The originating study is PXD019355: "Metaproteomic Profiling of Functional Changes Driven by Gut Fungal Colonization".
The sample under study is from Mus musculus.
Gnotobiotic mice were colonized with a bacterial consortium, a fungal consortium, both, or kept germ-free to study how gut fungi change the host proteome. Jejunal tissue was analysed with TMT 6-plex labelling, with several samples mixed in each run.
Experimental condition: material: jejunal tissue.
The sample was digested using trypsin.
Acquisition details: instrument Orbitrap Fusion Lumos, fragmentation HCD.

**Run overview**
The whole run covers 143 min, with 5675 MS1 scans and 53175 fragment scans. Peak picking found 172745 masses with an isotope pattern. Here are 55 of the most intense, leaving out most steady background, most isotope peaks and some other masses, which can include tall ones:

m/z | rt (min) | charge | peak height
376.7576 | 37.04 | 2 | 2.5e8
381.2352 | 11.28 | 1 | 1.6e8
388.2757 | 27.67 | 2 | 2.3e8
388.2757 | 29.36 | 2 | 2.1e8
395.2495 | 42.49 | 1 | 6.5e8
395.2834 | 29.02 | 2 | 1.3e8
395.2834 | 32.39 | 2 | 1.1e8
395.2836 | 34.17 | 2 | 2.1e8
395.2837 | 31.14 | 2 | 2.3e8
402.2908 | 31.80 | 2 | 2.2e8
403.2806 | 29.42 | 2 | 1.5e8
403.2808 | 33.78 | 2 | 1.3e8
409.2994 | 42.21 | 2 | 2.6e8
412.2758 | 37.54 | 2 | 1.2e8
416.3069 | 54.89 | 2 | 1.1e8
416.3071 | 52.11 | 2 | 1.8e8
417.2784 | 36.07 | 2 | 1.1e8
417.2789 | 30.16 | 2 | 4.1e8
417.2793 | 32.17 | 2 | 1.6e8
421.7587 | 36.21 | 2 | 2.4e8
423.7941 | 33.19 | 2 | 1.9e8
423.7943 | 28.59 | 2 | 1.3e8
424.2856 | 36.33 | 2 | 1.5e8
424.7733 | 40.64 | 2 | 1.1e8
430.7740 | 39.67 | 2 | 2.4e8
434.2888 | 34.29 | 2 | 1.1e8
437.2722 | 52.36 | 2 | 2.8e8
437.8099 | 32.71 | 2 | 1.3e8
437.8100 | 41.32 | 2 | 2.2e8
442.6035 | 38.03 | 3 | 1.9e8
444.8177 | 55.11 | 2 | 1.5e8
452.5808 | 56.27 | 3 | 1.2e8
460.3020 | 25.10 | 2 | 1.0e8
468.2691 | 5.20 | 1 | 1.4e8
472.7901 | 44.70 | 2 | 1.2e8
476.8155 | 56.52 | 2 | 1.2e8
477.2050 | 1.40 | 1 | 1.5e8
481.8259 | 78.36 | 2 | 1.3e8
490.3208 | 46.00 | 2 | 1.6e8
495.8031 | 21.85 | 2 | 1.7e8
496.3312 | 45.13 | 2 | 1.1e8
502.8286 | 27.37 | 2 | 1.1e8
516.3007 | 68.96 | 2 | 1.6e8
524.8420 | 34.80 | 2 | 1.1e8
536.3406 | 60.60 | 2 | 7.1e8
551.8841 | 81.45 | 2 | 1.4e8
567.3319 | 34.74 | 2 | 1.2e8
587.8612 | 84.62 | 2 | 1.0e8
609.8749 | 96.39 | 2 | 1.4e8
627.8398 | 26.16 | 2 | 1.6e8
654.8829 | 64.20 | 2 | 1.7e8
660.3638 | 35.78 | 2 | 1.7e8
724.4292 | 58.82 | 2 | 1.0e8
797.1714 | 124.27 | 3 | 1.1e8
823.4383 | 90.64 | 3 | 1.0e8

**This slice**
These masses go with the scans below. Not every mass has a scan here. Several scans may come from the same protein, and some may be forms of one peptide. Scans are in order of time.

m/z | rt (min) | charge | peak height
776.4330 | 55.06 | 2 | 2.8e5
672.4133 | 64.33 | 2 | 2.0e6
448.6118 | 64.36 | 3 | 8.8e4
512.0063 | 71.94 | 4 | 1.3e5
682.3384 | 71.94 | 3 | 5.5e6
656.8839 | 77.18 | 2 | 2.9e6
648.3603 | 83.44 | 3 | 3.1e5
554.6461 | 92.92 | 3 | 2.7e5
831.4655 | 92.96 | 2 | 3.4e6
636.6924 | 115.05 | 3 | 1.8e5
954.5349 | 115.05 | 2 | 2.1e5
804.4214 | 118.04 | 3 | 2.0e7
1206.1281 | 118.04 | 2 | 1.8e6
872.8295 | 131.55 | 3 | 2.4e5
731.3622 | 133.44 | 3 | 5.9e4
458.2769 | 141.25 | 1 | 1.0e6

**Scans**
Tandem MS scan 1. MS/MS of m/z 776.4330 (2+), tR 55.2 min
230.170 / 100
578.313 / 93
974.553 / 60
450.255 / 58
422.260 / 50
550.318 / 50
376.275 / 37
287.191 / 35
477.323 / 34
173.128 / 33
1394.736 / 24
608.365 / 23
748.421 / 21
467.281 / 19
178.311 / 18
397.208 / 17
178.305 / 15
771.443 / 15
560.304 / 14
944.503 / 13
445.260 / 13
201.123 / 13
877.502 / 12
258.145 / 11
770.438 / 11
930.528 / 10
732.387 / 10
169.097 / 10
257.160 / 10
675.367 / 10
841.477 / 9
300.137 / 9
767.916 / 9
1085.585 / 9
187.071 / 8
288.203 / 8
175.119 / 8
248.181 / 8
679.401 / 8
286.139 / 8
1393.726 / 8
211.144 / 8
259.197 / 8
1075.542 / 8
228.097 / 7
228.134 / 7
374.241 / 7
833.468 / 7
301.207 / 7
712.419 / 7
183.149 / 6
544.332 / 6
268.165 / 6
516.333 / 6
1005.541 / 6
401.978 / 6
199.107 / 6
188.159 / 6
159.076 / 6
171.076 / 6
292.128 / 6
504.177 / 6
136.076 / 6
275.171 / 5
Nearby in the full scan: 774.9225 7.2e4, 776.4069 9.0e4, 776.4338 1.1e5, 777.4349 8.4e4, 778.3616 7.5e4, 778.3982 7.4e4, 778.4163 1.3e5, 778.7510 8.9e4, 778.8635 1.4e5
Possible sequences:
1. [TMT6plex]-GYQPTPAMTK[TMT6plex]: confident, 99%
Source protein: Epidermal growth factor receptor kinase substrate 8-like protein 2 (Eps8l2, Q99K30)
Annotated peaks: 136.076 -> Imm-Y | 169.097 -> internal-PA | 199.107 -> internal-PT | 230.170 -> tag ion | 259.197 -> a1 | 287.191 -> b1 | 292.128 -> internal-YQ | 300.137 -> internal-PAM | 376.275 -> y1 | 422.260 -> a2 | 450.255 -> b2 | 477.323 -> y2 | 550.318 -> a3 | 560.304 -> b3-H2O | 578.313 -> b3 | 608.365 -> y3 | 675.367 -> b4 | 679.401 -> y4 | 767.916 -> precursor-NH3^2 | 877.502 -> y6 | 944.503 -> b7 | 974.553 -> y7 | 1075.542 -> b8 | 1085.585 -> y8-NH3

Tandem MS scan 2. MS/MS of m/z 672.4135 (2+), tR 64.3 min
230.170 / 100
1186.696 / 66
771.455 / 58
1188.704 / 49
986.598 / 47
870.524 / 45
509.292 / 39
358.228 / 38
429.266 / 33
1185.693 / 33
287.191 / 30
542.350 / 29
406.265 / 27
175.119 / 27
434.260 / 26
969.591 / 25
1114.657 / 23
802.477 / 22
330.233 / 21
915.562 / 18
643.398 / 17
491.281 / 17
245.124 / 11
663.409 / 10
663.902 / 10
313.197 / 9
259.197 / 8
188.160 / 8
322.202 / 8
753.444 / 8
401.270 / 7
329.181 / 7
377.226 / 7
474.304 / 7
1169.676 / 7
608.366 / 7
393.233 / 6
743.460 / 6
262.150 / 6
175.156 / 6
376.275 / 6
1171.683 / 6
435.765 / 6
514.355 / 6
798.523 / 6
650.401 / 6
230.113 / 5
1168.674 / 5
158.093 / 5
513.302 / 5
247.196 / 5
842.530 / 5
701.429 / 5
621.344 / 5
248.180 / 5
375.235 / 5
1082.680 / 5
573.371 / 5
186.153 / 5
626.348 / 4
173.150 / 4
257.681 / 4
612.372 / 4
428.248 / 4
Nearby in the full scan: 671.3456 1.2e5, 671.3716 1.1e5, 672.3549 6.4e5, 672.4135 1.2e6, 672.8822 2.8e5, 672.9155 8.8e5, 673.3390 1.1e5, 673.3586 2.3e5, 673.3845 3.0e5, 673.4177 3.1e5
Possible sequences:
1. [TMT6plex]-QAITQVVISR: confident, 99%
Source protein: Sideroflexin-1 (Sfxn1, Q99JR1)
Annotated peaks: 158.093 -> y1-NH3 | 175.119 -> y1 | 230.113 -> internal-TQ | 230.170 -> tag ion | 245.124 -> y2-NH3 | 262.150 -> y2 | 287.191 -> y5^2 | 329.181 -> internal-TQV | 330.233 -> a1 | 358.228 -> b1 | 375.235 -> y3 | 393.233 -> y7-NH3^2 | 401.270 -> a2 | 428.248 -> internal-TQVV | 429.266 -> b2 | 474.304 -> y4 | 514.355 -> a3 | 542.350 -> b3 | 573.371 -> y5 | 643.398 -> b4 | 663.409 -> precursor-H2O^2 | 663.902 -> precursor-NH3^2 | 701.429 -> y6 | 743.460 -> a5 | 753.444 -> b5-H2O | 771.455 -> b5 | 802.477 -> y7 | 842.530 -> a6 | 870.524 -> b6 | 915.562 -> y8 | 969.591 -> b7 | 986.598 -> y9 | 1082.680 -> b8

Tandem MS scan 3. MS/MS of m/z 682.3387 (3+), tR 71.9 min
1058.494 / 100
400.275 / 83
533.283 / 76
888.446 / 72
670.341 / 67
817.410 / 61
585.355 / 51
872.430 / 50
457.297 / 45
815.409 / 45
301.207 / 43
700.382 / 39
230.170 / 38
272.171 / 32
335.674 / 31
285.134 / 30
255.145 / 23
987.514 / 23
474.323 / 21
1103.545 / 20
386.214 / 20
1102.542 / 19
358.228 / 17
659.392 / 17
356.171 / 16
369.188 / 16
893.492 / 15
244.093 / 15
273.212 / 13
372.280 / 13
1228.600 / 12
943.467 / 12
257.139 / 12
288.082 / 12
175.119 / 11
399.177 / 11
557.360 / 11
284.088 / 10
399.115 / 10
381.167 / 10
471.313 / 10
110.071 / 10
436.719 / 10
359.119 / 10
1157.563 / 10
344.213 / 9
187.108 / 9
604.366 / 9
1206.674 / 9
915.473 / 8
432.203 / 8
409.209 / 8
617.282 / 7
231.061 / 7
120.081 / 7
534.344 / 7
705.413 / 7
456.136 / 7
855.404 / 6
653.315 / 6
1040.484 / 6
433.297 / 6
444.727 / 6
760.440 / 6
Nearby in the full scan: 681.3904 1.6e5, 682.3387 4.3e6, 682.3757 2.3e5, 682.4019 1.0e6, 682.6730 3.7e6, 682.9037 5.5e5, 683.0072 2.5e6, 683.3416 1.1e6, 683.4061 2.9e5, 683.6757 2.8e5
Possible sequences:
1. [TMT6plex]-AVGQDDGADVAFHFNPR: confident, 99%
Source protein: Galectin-4 (Lgals4, Q8K419) (or a close relative)
Annotated peaks: 110.071 -> Imm-H | 120.081 -> Imm-F | 175.119 -> y1 | 230.170 -> tag ion | 231.061 -> internal-DD | 244.093 -> internal-QD | 255.145 -> y2-NH3 | 257.139 -> internal-FH-CO | 272.171 -> y2 | 273.212 -> a1 | 285.134 -> internal-FH | 288.082 -> internal-DDG | 301.207 -> b1 | 335.674 -> y5^2 | 356.171 -> internal-AFH | 359.119 -> internal-QDD | 369.188 -> y3-NH3 | 372.280 -> a2 | 386.214 -> y3 | 399.177 -> internal-HFN | 400.275 -> b2 | 409.209 -> y6^2 | 432.203 -> internal-FHF | 444.727 -> y7^2 | 457.297 -> b3 | 533.283 -> y4 | 557.360 -> a4 | 585.355 -> b4 | 653.315 -> y5-NH3 | 670.341 -> y5 | 700.382 -> b5 | 815.409 -> b6 | 817.410 -> y6 | 855.404 -> b7-NH3 | 872.430 -> b7 | 888.446 -> y7 | 915.473 -> a8 | 943.467 -> b8 | 987.514 -> y8 | 1040.484 -> b9-H2O | 1058.494 -> b9 | 1102.542 -> y9 | 1103.545 -> y9 iso1 | 1157.563 -> b10 | 1228.600 -> b11

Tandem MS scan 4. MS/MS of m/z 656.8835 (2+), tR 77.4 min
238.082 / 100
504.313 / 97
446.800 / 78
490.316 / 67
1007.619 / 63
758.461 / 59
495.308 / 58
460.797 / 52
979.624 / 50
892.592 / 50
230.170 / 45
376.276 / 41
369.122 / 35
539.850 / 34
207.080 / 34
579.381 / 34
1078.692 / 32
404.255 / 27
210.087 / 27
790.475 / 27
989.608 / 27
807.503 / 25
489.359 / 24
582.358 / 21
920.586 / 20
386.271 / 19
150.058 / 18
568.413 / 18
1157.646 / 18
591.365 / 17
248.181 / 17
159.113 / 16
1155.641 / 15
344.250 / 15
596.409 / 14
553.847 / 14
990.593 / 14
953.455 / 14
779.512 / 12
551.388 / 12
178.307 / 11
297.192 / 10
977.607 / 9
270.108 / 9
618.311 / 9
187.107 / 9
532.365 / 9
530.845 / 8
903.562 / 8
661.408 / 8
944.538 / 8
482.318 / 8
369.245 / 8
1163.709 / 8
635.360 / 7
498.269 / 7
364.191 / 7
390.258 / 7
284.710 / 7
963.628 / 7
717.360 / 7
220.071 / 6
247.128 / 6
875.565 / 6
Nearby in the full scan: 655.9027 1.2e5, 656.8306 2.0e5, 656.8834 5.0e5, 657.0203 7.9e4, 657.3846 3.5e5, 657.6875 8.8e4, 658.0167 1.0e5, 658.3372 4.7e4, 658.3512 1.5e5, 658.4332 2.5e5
Possible sequences:
1. [TMT6plex]-RPIPGGLSVGM: confident, 99%
Source protein: Galectin-4 (Lgals4, Q8K419) (or a close relative)
Annotated peaks: 150.058 -> y1 | 207.080 -> y2 | 230.170 -> tag ion | 386.271 -> b1 | 404.255 -> b6^2 | 460.797 -> b7^2 | 495.308 -> b8-H2O^2 | 504.313 -> b8^2 | 553.847 -> b9^2 | 568.413 -> a3 | 579.381 -> b3-NH3 | 582.358 -> b10^2 | 596.409 -> b3 | 717.360 -> y8 | 779.512 -> a6 | 790.475 -> b6-NH3 | 807.503 -> b6 | 892.592 -> a7 | 903.562 -> b7-NH3 | 920.586 -> b7 | 979.624 -> a8 | 989.608 -> b8-H2O | 990.593 -> b8-NH3 | 1007.619 -> b8 | 1163.709 -> b10

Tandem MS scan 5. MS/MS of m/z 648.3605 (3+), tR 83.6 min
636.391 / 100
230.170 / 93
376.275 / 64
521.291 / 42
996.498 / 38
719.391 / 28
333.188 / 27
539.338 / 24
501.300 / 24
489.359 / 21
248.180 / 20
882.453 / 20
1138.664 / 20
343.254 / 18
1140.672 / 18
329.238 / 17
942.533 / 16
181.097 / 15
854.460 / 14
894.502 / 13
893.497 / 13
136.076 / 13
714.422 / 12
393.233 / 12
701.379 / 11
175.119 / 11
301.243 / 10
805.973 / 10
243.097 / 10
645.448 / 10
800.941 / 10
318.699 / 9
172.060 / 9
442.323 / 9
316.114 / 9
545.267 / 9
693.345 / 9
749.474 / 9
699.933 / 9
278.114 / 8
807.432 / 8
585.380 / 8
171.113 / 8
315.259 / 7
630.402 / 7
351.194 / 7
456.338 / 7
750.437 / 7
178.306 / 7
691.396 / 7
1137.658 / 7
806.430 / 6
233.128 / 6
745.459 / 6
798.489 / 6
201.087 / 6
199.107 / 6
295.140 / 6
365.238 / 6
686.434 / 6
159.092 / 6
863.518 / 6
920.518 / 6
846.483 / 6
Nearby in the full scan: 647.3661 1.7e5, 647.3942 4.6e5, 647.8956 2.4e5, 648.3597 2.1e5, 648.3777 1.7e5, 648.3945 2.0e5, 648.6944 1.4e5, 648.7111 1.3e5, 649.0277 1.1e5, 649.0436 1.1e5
Possible sequences:
1. [TMT6plex]-YQPTYNPTLPYK[TMT6plex]: confident, 99%
Source protein: Galectin-4 (Lgals4, Q8K419) (or a close relative)
Annotated peaks: 136.076 -> Imm-Y | 230.170 -> tag ion | 318.699 -> y3^2 | 365.238 -> a1 | 376.275 -> y1 | 393.233 -> b1 | 521.291 -> b2 | 539.338 -> y2 | 636.391 -> y3 | 691.396 -> a4 | 701.379 -> b4-H2O | 719.391 -> b4 | 749.474 -> y4 | 854.460 -> a5 | 882.453 -> b5 | 996.498 -> b6

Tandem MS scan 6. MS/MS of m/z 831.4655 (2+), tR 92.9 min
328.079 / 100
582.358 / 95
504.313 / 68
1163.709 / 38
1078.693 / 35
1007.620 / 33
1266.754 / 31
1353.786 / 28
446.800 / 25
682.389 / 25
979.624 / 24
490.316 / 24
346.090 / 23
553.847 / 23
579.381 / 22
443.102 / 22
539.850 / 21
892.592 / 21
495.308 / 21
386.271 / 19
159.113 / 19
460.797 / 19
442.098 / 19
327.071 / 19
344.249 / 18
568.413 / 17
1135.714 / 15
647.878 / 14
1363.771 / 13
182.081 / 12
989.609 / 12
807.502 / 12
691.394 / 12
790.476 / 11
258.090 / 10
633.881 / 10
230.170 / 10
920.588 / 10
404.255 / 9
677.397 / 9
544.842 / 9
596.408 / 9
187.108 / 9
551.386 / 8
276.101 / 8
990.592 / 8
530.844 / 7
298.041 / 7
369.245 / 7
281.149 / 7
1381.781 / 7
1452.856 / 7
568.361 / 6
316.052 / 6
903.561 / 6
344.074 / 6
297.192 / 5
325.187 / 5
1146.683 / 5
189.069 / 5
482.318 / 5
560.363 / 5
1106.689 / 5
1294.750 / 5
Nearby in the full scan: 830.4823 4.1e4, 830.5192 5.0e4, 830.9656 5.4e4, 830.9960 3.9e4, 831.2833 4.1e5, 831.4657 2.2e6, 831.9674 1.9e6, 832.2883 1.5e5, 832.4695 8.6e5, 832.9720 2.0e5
Relative to scan 4, the neutral mass is about 349.16 Da heavier. The peaks in common include scan 4's b6, b7, b7^2, b8, b8^2, b9^2, b10 and b10^2.
Possible sequences:
1. [TMT6plex]-RPIPGGLSVGMSVY: confident, 99%
Source protein: Galectin-4 (Lgals4, Q8K419)
Annotated peaks: 159.113 -> internal-SV-CO | 182.081 -> y1 | 187.108 -> internal-SV | 189.069 -> internal-GM | 230.170 -> tag ion | 258.090 -> internal-GMS-H2O | 276.101 -> internal-GMS | 281.149 -> y2 | 325.187 -> internal-IPGG | 386.271 -> b1 | 460.797 -> b7^2 | 495.308 -> b8-H2O^2 | 504.313 -> b8^2 | 544.842 -> b9-H2O^2 | 553.847 -> b9^2 | 568.413 -> a3 | 579.381 -> b3-NH3 | 582.358 -> b10^2 | 596.408 -> b3 | 647.878 -> b11^2 | 682.389 -> b12-H2O^2 | 691.394 -> b12^2 | 790.476 -> b6-NH3 | 807.502 -> b6 | 892.592 -> a7 | 903.561 -> b7-NH3 | 920.588 -> b7 | 979.624 -> a8 | 989.609 -> b8-H2O | 990.592 -> b8-NH3 | 1007.620 -> b8 | 1078.693 -> a9 | 1106.689 -> b9 | 1135.714 -> a10 | 1146.683 -> b10-NH3 | 1163.709 -> b10 | 1266.754 -> a11 | 1294.750 -> b11 | 1353.786 -> a12 | 1363.771 -> b12-H2O | 1381.781 -> b12

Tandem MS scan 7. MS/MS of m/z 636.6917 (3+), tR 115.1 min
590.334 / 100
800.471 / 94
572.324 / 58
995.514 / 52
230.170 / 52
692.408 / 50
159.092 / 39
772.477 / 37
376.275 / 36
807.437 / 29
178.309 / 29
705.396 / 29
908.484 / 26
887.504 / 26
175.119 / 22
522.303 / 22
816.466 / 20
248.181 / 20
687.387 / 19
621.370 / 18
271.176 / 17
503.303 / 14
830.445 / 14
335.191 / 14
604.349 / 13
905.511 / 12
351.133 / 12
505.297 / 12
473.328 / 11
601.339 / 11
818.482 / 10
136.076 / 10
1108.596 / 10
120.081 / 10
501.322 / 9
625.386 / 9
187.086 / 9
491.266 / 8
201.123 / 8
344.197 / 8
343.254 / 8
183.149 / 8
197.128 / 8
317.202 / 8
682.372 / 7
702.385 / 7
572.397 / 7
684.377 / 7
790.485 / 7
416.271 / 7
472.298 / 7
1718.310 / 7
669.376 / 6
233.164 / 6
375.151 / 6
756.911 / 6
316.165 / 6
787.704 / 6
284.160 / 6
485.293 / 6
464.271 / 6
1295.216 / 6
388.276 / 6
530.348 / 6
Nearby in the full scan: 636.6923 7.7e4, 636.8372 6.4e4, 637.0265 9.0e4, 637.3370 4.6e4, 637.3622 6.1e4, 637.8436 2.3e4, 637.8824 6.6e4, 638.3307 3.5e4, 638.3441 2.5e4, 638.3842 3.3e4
Possible sequences:
1. [TMT6plex]-SVSSPLLSTDAVSFLR: confident, 99%
Source protein: Epidermal growth factor receptor kinase substrate 8-like protein 2 (Eps8l2, Q99K30)
Annotated peaks: 120.081 -> Imm-F | 175.119 -> y1 | 201.123 -> internal-LS | 230.170 -> tag ion | 271.176 -> y2-NH3 | 317.202 -> b1 | 375.151 -> internal-STDA | 388.276 -> a2 | 416.271 -> b2 | 485.293 -> b3-H2O | 503.303 -> b3 | 522.303 -> y4 | 572.324 -> b4-H2O | 590.334 -> b4 | 604.349 -> y5-NH3 | 621.370 -> y5 | 669.376 -> b5-H2O | 687.387 -> b5 | 692.408 -> y6 | 772.477 -> a6 | 800.471 -> b6 | 807.437 -> y7 | 908.484 -> y8 | 995.514 -> y9 | 1108.596 -> y10

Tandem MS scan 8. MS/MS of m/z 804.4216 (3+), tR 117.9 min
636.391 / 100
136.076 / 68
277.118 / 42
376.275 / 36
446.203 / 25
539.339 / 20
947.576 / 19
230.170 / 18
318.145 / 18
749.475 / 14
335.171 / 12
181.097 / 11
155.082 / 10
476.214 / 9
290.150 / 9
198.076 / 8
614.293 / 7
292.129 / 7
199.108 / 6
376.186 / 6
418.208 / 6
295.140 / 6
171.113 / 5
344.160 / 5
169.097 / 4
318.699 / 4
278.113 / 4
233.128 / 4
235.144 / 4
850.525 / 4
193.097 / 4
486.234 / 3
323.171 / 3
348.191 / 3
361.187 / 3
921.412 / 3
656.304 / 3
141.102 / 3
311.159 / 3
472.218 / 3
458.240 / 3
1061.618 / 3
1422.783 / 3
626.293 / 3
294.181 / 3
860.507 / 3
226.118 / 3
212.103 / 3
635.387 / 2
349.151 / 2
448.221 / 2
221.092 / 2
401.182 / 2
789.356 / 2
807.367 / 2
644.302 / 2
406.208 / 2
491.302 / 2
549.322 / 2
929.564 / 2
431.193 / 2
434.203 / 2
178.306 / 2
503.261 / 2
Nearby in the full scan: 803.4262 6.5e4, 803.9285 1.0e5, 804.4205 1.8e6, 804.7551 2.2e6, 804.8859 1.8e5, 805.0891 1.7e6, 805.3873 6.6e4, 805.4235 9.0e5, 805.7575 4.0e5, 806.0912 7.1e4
Compared with scan 5, this peptide measures about 468.18 Da heavier. Shared peaks include that scan's y1, y2, y3, y3^2 and y4.
Possible sequences:
1. [Acetyl]-AYVPAPGYQPTYNPTLPYK[TMT6plex]: confident, 99%
Source protein: Galectin-4 (Lgals4, Q8K419) (or a close relative)
Annotated peaks: 136.076 -> Imm-Y | 141.102 -> internal-PA-CO | 155.082 -> internal-PG | 169.097 -> internal-PA | 171.113 -> internal-PT-CO | 181.097 -> internal-PT-H2O | 193.097 -> internal-GY-CO | 199.108 -> internal-PT | 212.103 -> internal-NP | 221.092 -> internal-GY | 226.118 -> internal-QP | 230.170 -> tag ion | 277.118 -> b2 | 278.113 -> internal-YN | 292.129 -> internal-YQ | 318.145 -> internal-PGY | 318.699 -> y3^2 | 323.171 -> internal-PAPG | 348.191 -> a3 | 349.151 -> internal-GYQ | 376.186 -> b3 | 376.275 -> y1 | 446.203 -> internal-PGYQ | 476.214 -> internal-PTYN | 486.234 -> internal-PAPGY | 539.339 -> y2 | 614.293 -> internal-PAPGYQ | 636.391 -> y3 | 644.302 -> internal-PGYQPT | 749.475 -> y4 | 850.525 -> y5 | 929.564 -> y6-H2O | 947.576 -> y6 | 1061.618 -> y7 | 1422.783 -> y10

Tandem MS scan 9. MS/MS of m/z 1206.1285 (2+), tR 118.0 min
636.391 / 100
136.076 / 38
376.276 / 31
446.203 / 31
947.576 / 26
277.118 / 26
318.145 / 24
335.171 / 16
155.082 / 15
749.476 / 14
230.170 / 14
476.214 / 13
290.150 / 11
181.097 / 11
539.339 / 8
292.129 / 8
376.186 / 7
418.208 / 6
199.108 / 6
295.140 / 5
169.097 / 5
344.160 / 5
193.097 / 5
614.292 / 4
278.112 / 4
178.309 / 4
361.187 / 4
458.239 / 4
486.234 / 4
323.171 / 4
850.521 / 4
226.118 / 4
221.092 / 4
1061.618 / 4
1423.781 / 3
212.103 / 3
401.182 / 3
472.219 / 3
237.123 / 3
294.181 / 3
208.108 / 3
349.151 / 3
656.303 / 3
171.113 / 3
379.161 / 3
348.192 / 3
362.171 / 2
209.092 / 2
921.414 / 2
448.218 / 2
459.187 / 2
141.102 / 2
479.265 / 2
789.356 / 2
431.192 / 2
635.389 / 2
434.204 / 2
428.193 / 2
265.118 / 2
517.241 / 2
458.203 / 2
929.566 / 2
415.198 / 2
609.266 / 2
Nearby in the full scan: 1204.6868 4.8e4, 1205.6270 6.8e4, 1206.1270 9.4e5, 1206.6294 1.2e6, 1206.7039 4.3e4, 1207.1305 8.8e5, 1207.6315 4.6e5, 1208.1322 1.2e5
Same neutral mass as scan 8, in a different charge state and at about the same time. Shared peaks include that scan's b3, y1, y2, y3, y4, y5, y6 and y7.
Possible sequences:
1. [Acetyl]-AYVPAPGYQPTYNPTLPYK[TMT6plex]: confident, 99%
Source protein: Galectin-4 (Lgals4, Q8K419) (or a close relative)
Annotated peaks: 136.076 -> Imm-Y | 141.102 -> internal-PA-CO | 155.082 -> internal-PG | 169.097 -> internal-PA | 171.113 -> internal-PT-CO | 181.097 -> internal-PT-H2O | 193.097 -> internal-GY-CO | 199.108 -> internal-PT | 212.103 -> internal-NP | 221.092 -> internal-GY | 226.118 -> internal-QP | 230.170 -> tag ion | 237.123 -> internal-TY-CO | 265.118 -> internal-TY | 277.118 -> b2 | 278.112 -> internal-YN | 292.129 -> internal-YQ | 318.145 -> internal-PGY | 323.171 -> internal-PAPG | 344.160 -> internal-PTY-H2O | 348.192 -> a3 | 349.151 -> internal-GYQ | 362.171 -> internal-PTY | 376.186 -> b3 | 376.276 -> y1 | 379.161 -> internal-TYN | 446.203 -> internal-PGYQ | 476.214 -> internal-PTYN | 486.234 -> internal-PAPGY | 539.339 -> y2 | 614.292 -> internal-PAPGYQ | 636.391 -> y3 | 749.476 -> y4 | 850.521 -> y5 | 929.566 -> y6-H2O | 947.576 -> y6 | 1061.618 -> y7

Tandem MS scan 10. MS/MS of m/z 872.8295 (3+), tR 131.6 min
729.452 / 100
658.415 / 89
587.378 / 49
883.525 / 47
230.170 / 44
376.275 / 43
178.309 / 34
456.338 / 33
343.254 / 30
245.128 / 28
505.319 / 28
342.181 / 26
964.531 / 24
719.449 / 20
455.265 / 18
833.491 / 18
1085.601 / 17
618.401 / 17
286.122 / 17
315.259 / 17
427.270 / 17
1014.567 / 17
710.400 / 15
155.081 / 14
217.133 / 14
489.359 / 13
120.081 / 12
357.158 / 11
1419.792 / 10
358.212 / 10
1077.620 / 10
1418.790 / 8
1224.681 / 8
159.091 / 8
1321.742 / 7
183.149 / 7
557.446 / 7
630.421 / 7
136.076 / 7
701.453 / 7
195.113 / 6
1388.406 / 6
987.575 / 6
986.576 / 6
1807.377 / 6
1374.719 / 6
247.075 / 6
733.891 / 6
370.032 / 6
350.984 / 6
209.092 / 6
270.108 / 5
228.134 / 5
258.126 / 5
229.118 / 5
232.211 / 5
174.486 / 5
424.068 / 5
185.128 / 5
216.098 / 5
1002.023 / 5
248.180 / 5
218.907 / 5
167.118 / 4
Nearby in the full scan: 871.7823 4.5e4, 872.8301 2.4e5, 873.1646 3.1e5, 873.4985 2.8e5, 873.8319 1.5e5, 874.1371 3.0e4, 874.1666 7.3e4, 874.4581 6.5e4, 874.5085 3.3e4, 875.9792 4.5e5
Possible sequences:
1. [TMT6plex]-ILMAAPGMAIPPFIMNTLEK[TMT6plex]: confident, 99%
Source protein: Sideroflexin-1 (Sfxn1, Q99JR1)
Annotated peaks: 120.081 -> Imm-F | 155.081 -> internal-PG | 167.118 -> internal-PP-CO | 185.128 -> internal-AI | 195.113 -> internal-PP | 216.098 -> internal-NT | 217.133 -> internal-PF-CO | 230.170 -> tag ion | 245.128 -> internal-PF | 286.122 -> internal-PGM | 315.259 -> a1 | 342.181 -> internal-PPF | 343.254 -> b1 | 357.158 -> internal-APGM | 358.212 -> internal-PFI | 376.275 -> y1 | 455.265 -> internal-IPPF | 456.338 -> b2 | 505.319 -> y2 | 587.378 -> b3 | 618.401 -> y3 | 630.421 -> a4 | 658.415 -> b4 | 701.453 -> a5 | 719.449 -> y4 | 729.452 -> b5 | 833.491 -> y5 | 883.525 -> b7 | 964.531 -> y6 | 986.576 -> a8 | 987.575 -> a8 iso1 | 1014.567 -> b8 | 1077.620 -> y7 | 1085.601 -> b9 | 1224.681 -> y8 | 1321.742 -> y9 | 1418.790 -> y10 | 1419.792 -> y10 iso1

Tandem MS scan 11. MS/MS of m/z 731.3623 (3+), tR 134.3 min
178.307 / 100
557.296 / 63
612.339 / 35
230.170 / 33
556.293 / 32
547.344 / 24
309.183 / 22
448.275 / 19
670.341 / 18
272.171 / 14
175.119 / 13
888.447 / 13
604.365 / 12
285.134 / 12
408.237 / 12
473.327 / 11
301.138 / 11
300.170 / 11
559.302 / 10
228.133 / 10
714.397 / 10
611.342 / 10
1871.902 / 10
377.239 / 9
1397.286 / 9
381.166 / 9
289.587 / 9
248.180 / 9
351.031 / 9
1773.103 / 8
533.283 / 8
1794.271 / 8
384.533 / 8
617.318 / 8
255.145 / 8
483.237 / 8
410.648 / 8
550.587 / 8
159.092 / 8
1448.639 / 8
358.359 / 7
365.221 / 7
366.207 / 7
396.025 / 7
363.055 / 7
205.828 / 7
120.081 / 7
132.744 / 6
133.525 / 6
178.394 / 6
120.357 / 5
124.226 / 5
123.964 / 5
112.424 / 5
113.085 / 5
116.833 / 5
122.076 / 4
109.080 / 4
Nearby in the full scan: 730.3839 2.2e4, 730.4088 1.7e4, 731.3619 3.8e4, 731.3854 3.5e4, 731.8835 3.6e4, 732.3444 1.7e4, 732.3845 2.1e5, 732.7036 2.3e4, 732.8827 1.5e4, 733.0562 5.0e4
Relative to scan 3, the neutral mass is about 147.07 Da heavier. Shared peaks include scan 3's y1, y2, y4, y5 and y7. Moved by the same mass: that scan's b1 to 448.275 (b2 here), b2 to 547.344 (b3 here), b3 to 604.365 (b4 here).
Possible sequences:
1. [TMT6plex]-FAVGQDDGADVAFHFNPR: confident, 99%
Source protein: Galectin-4 (Lgals4, Q8K419) (or a close relative)
Annotated peaks: 120.081 -> Imm-F | 175.119 -> y1 | 230.170 -> tag ion | 255.145 -> y2-NH3 | 272.171 -> y2 | 377.239 -> b1 | 448.275 -> b2 | 533.283 -> y4 | 547.344 -> b3 | 604.365 -> b4 | 670.341 -> y5 | 888.447 -> y7

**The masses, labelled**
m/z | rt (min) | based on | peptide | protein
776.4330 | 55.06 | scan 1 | [TMT6plex]-GYQPTPAMTK[TMT6plex] | Eps8l2
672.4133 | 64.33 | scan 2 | [TMT6plex]-QAITQVVISR | Sfxn1
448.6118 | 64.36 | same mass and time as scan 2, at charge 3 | [TMT6plex]-QAITQVVISR | Sfxn1
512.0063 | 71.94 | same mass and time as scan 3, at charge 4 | [TMT6plex]-AVGQDDGADVAFHFNPR | Lgals4 (or a close relative)
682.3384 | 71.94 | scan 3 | [TMT6plex]-AVGQDDGADVAFHFNPR | Lgals4 (or a close relative)
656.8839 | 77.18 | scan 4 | [TMT6plex]-RPIPGGLSVGM | Lgals4 (or a close relative)
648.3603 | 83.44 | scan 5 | [TMT6plex]-YQPTYNPTLPYK[TMT6plex] | Lgals4 (or a close relative)
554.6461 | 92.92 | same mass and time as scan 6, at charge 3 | [TMT6plex]-RPIPGGLSVGMSVY | Lgals4
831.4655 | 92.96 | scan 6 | [TMT6plex]-RPIPGGLSVGMSVY | Lgals4
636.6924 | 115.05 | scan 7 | [TMT6plex]-SVSSPLLSTDAVSFLR | Eps8l2
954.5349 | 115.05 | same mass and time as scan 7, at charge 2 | [TMT6plex]-SVSSPLLSTDAVSFLR | Eps8l2
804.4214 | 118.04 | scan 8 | [Acetyl]-AYVPAPGYQPTYNPTLPYK[TMT6plex] | Lgals4 (or a close relative)
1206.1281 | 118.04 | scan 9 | [Acetyl]-AYVPAPGYQPTYNPTLPYK[TMT6plex] | Lgals4 (or a close relative)
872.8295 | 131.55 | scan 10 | [TMT6plex]-ILMAAPGMAIPPFIMNTLEK[TMT6plex] | Sfxn1
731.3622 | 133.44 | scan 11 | [TMT6plex]-FAVGQDDGADVAFHFNPR | Lgals4 (or a close relative)
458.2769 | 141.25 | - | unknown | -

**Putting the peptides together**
- Scans 1 and 7: 2 peptides of Epidermal growth factor receptor kinase substrate 8-like protein 2 (Eps8l2, Q99K30). These scans cover residues 369-384 and 489-498 of its 729 residues.
- Scans 2 and 10: 2 peptides of Sideroflexin-1 (Sfxn1, Q99JR1). These scans cover residues 224-253 of its 322 residues.
- Scans 3, 4, 5, 6, 8, 9 and 11: 6 peptides of Galectin-4 (Lgals4, Q8K419). These scans cover residues 2-34 and 50-67 of its 326 residues. 5 of the peptides could also come from a close relative.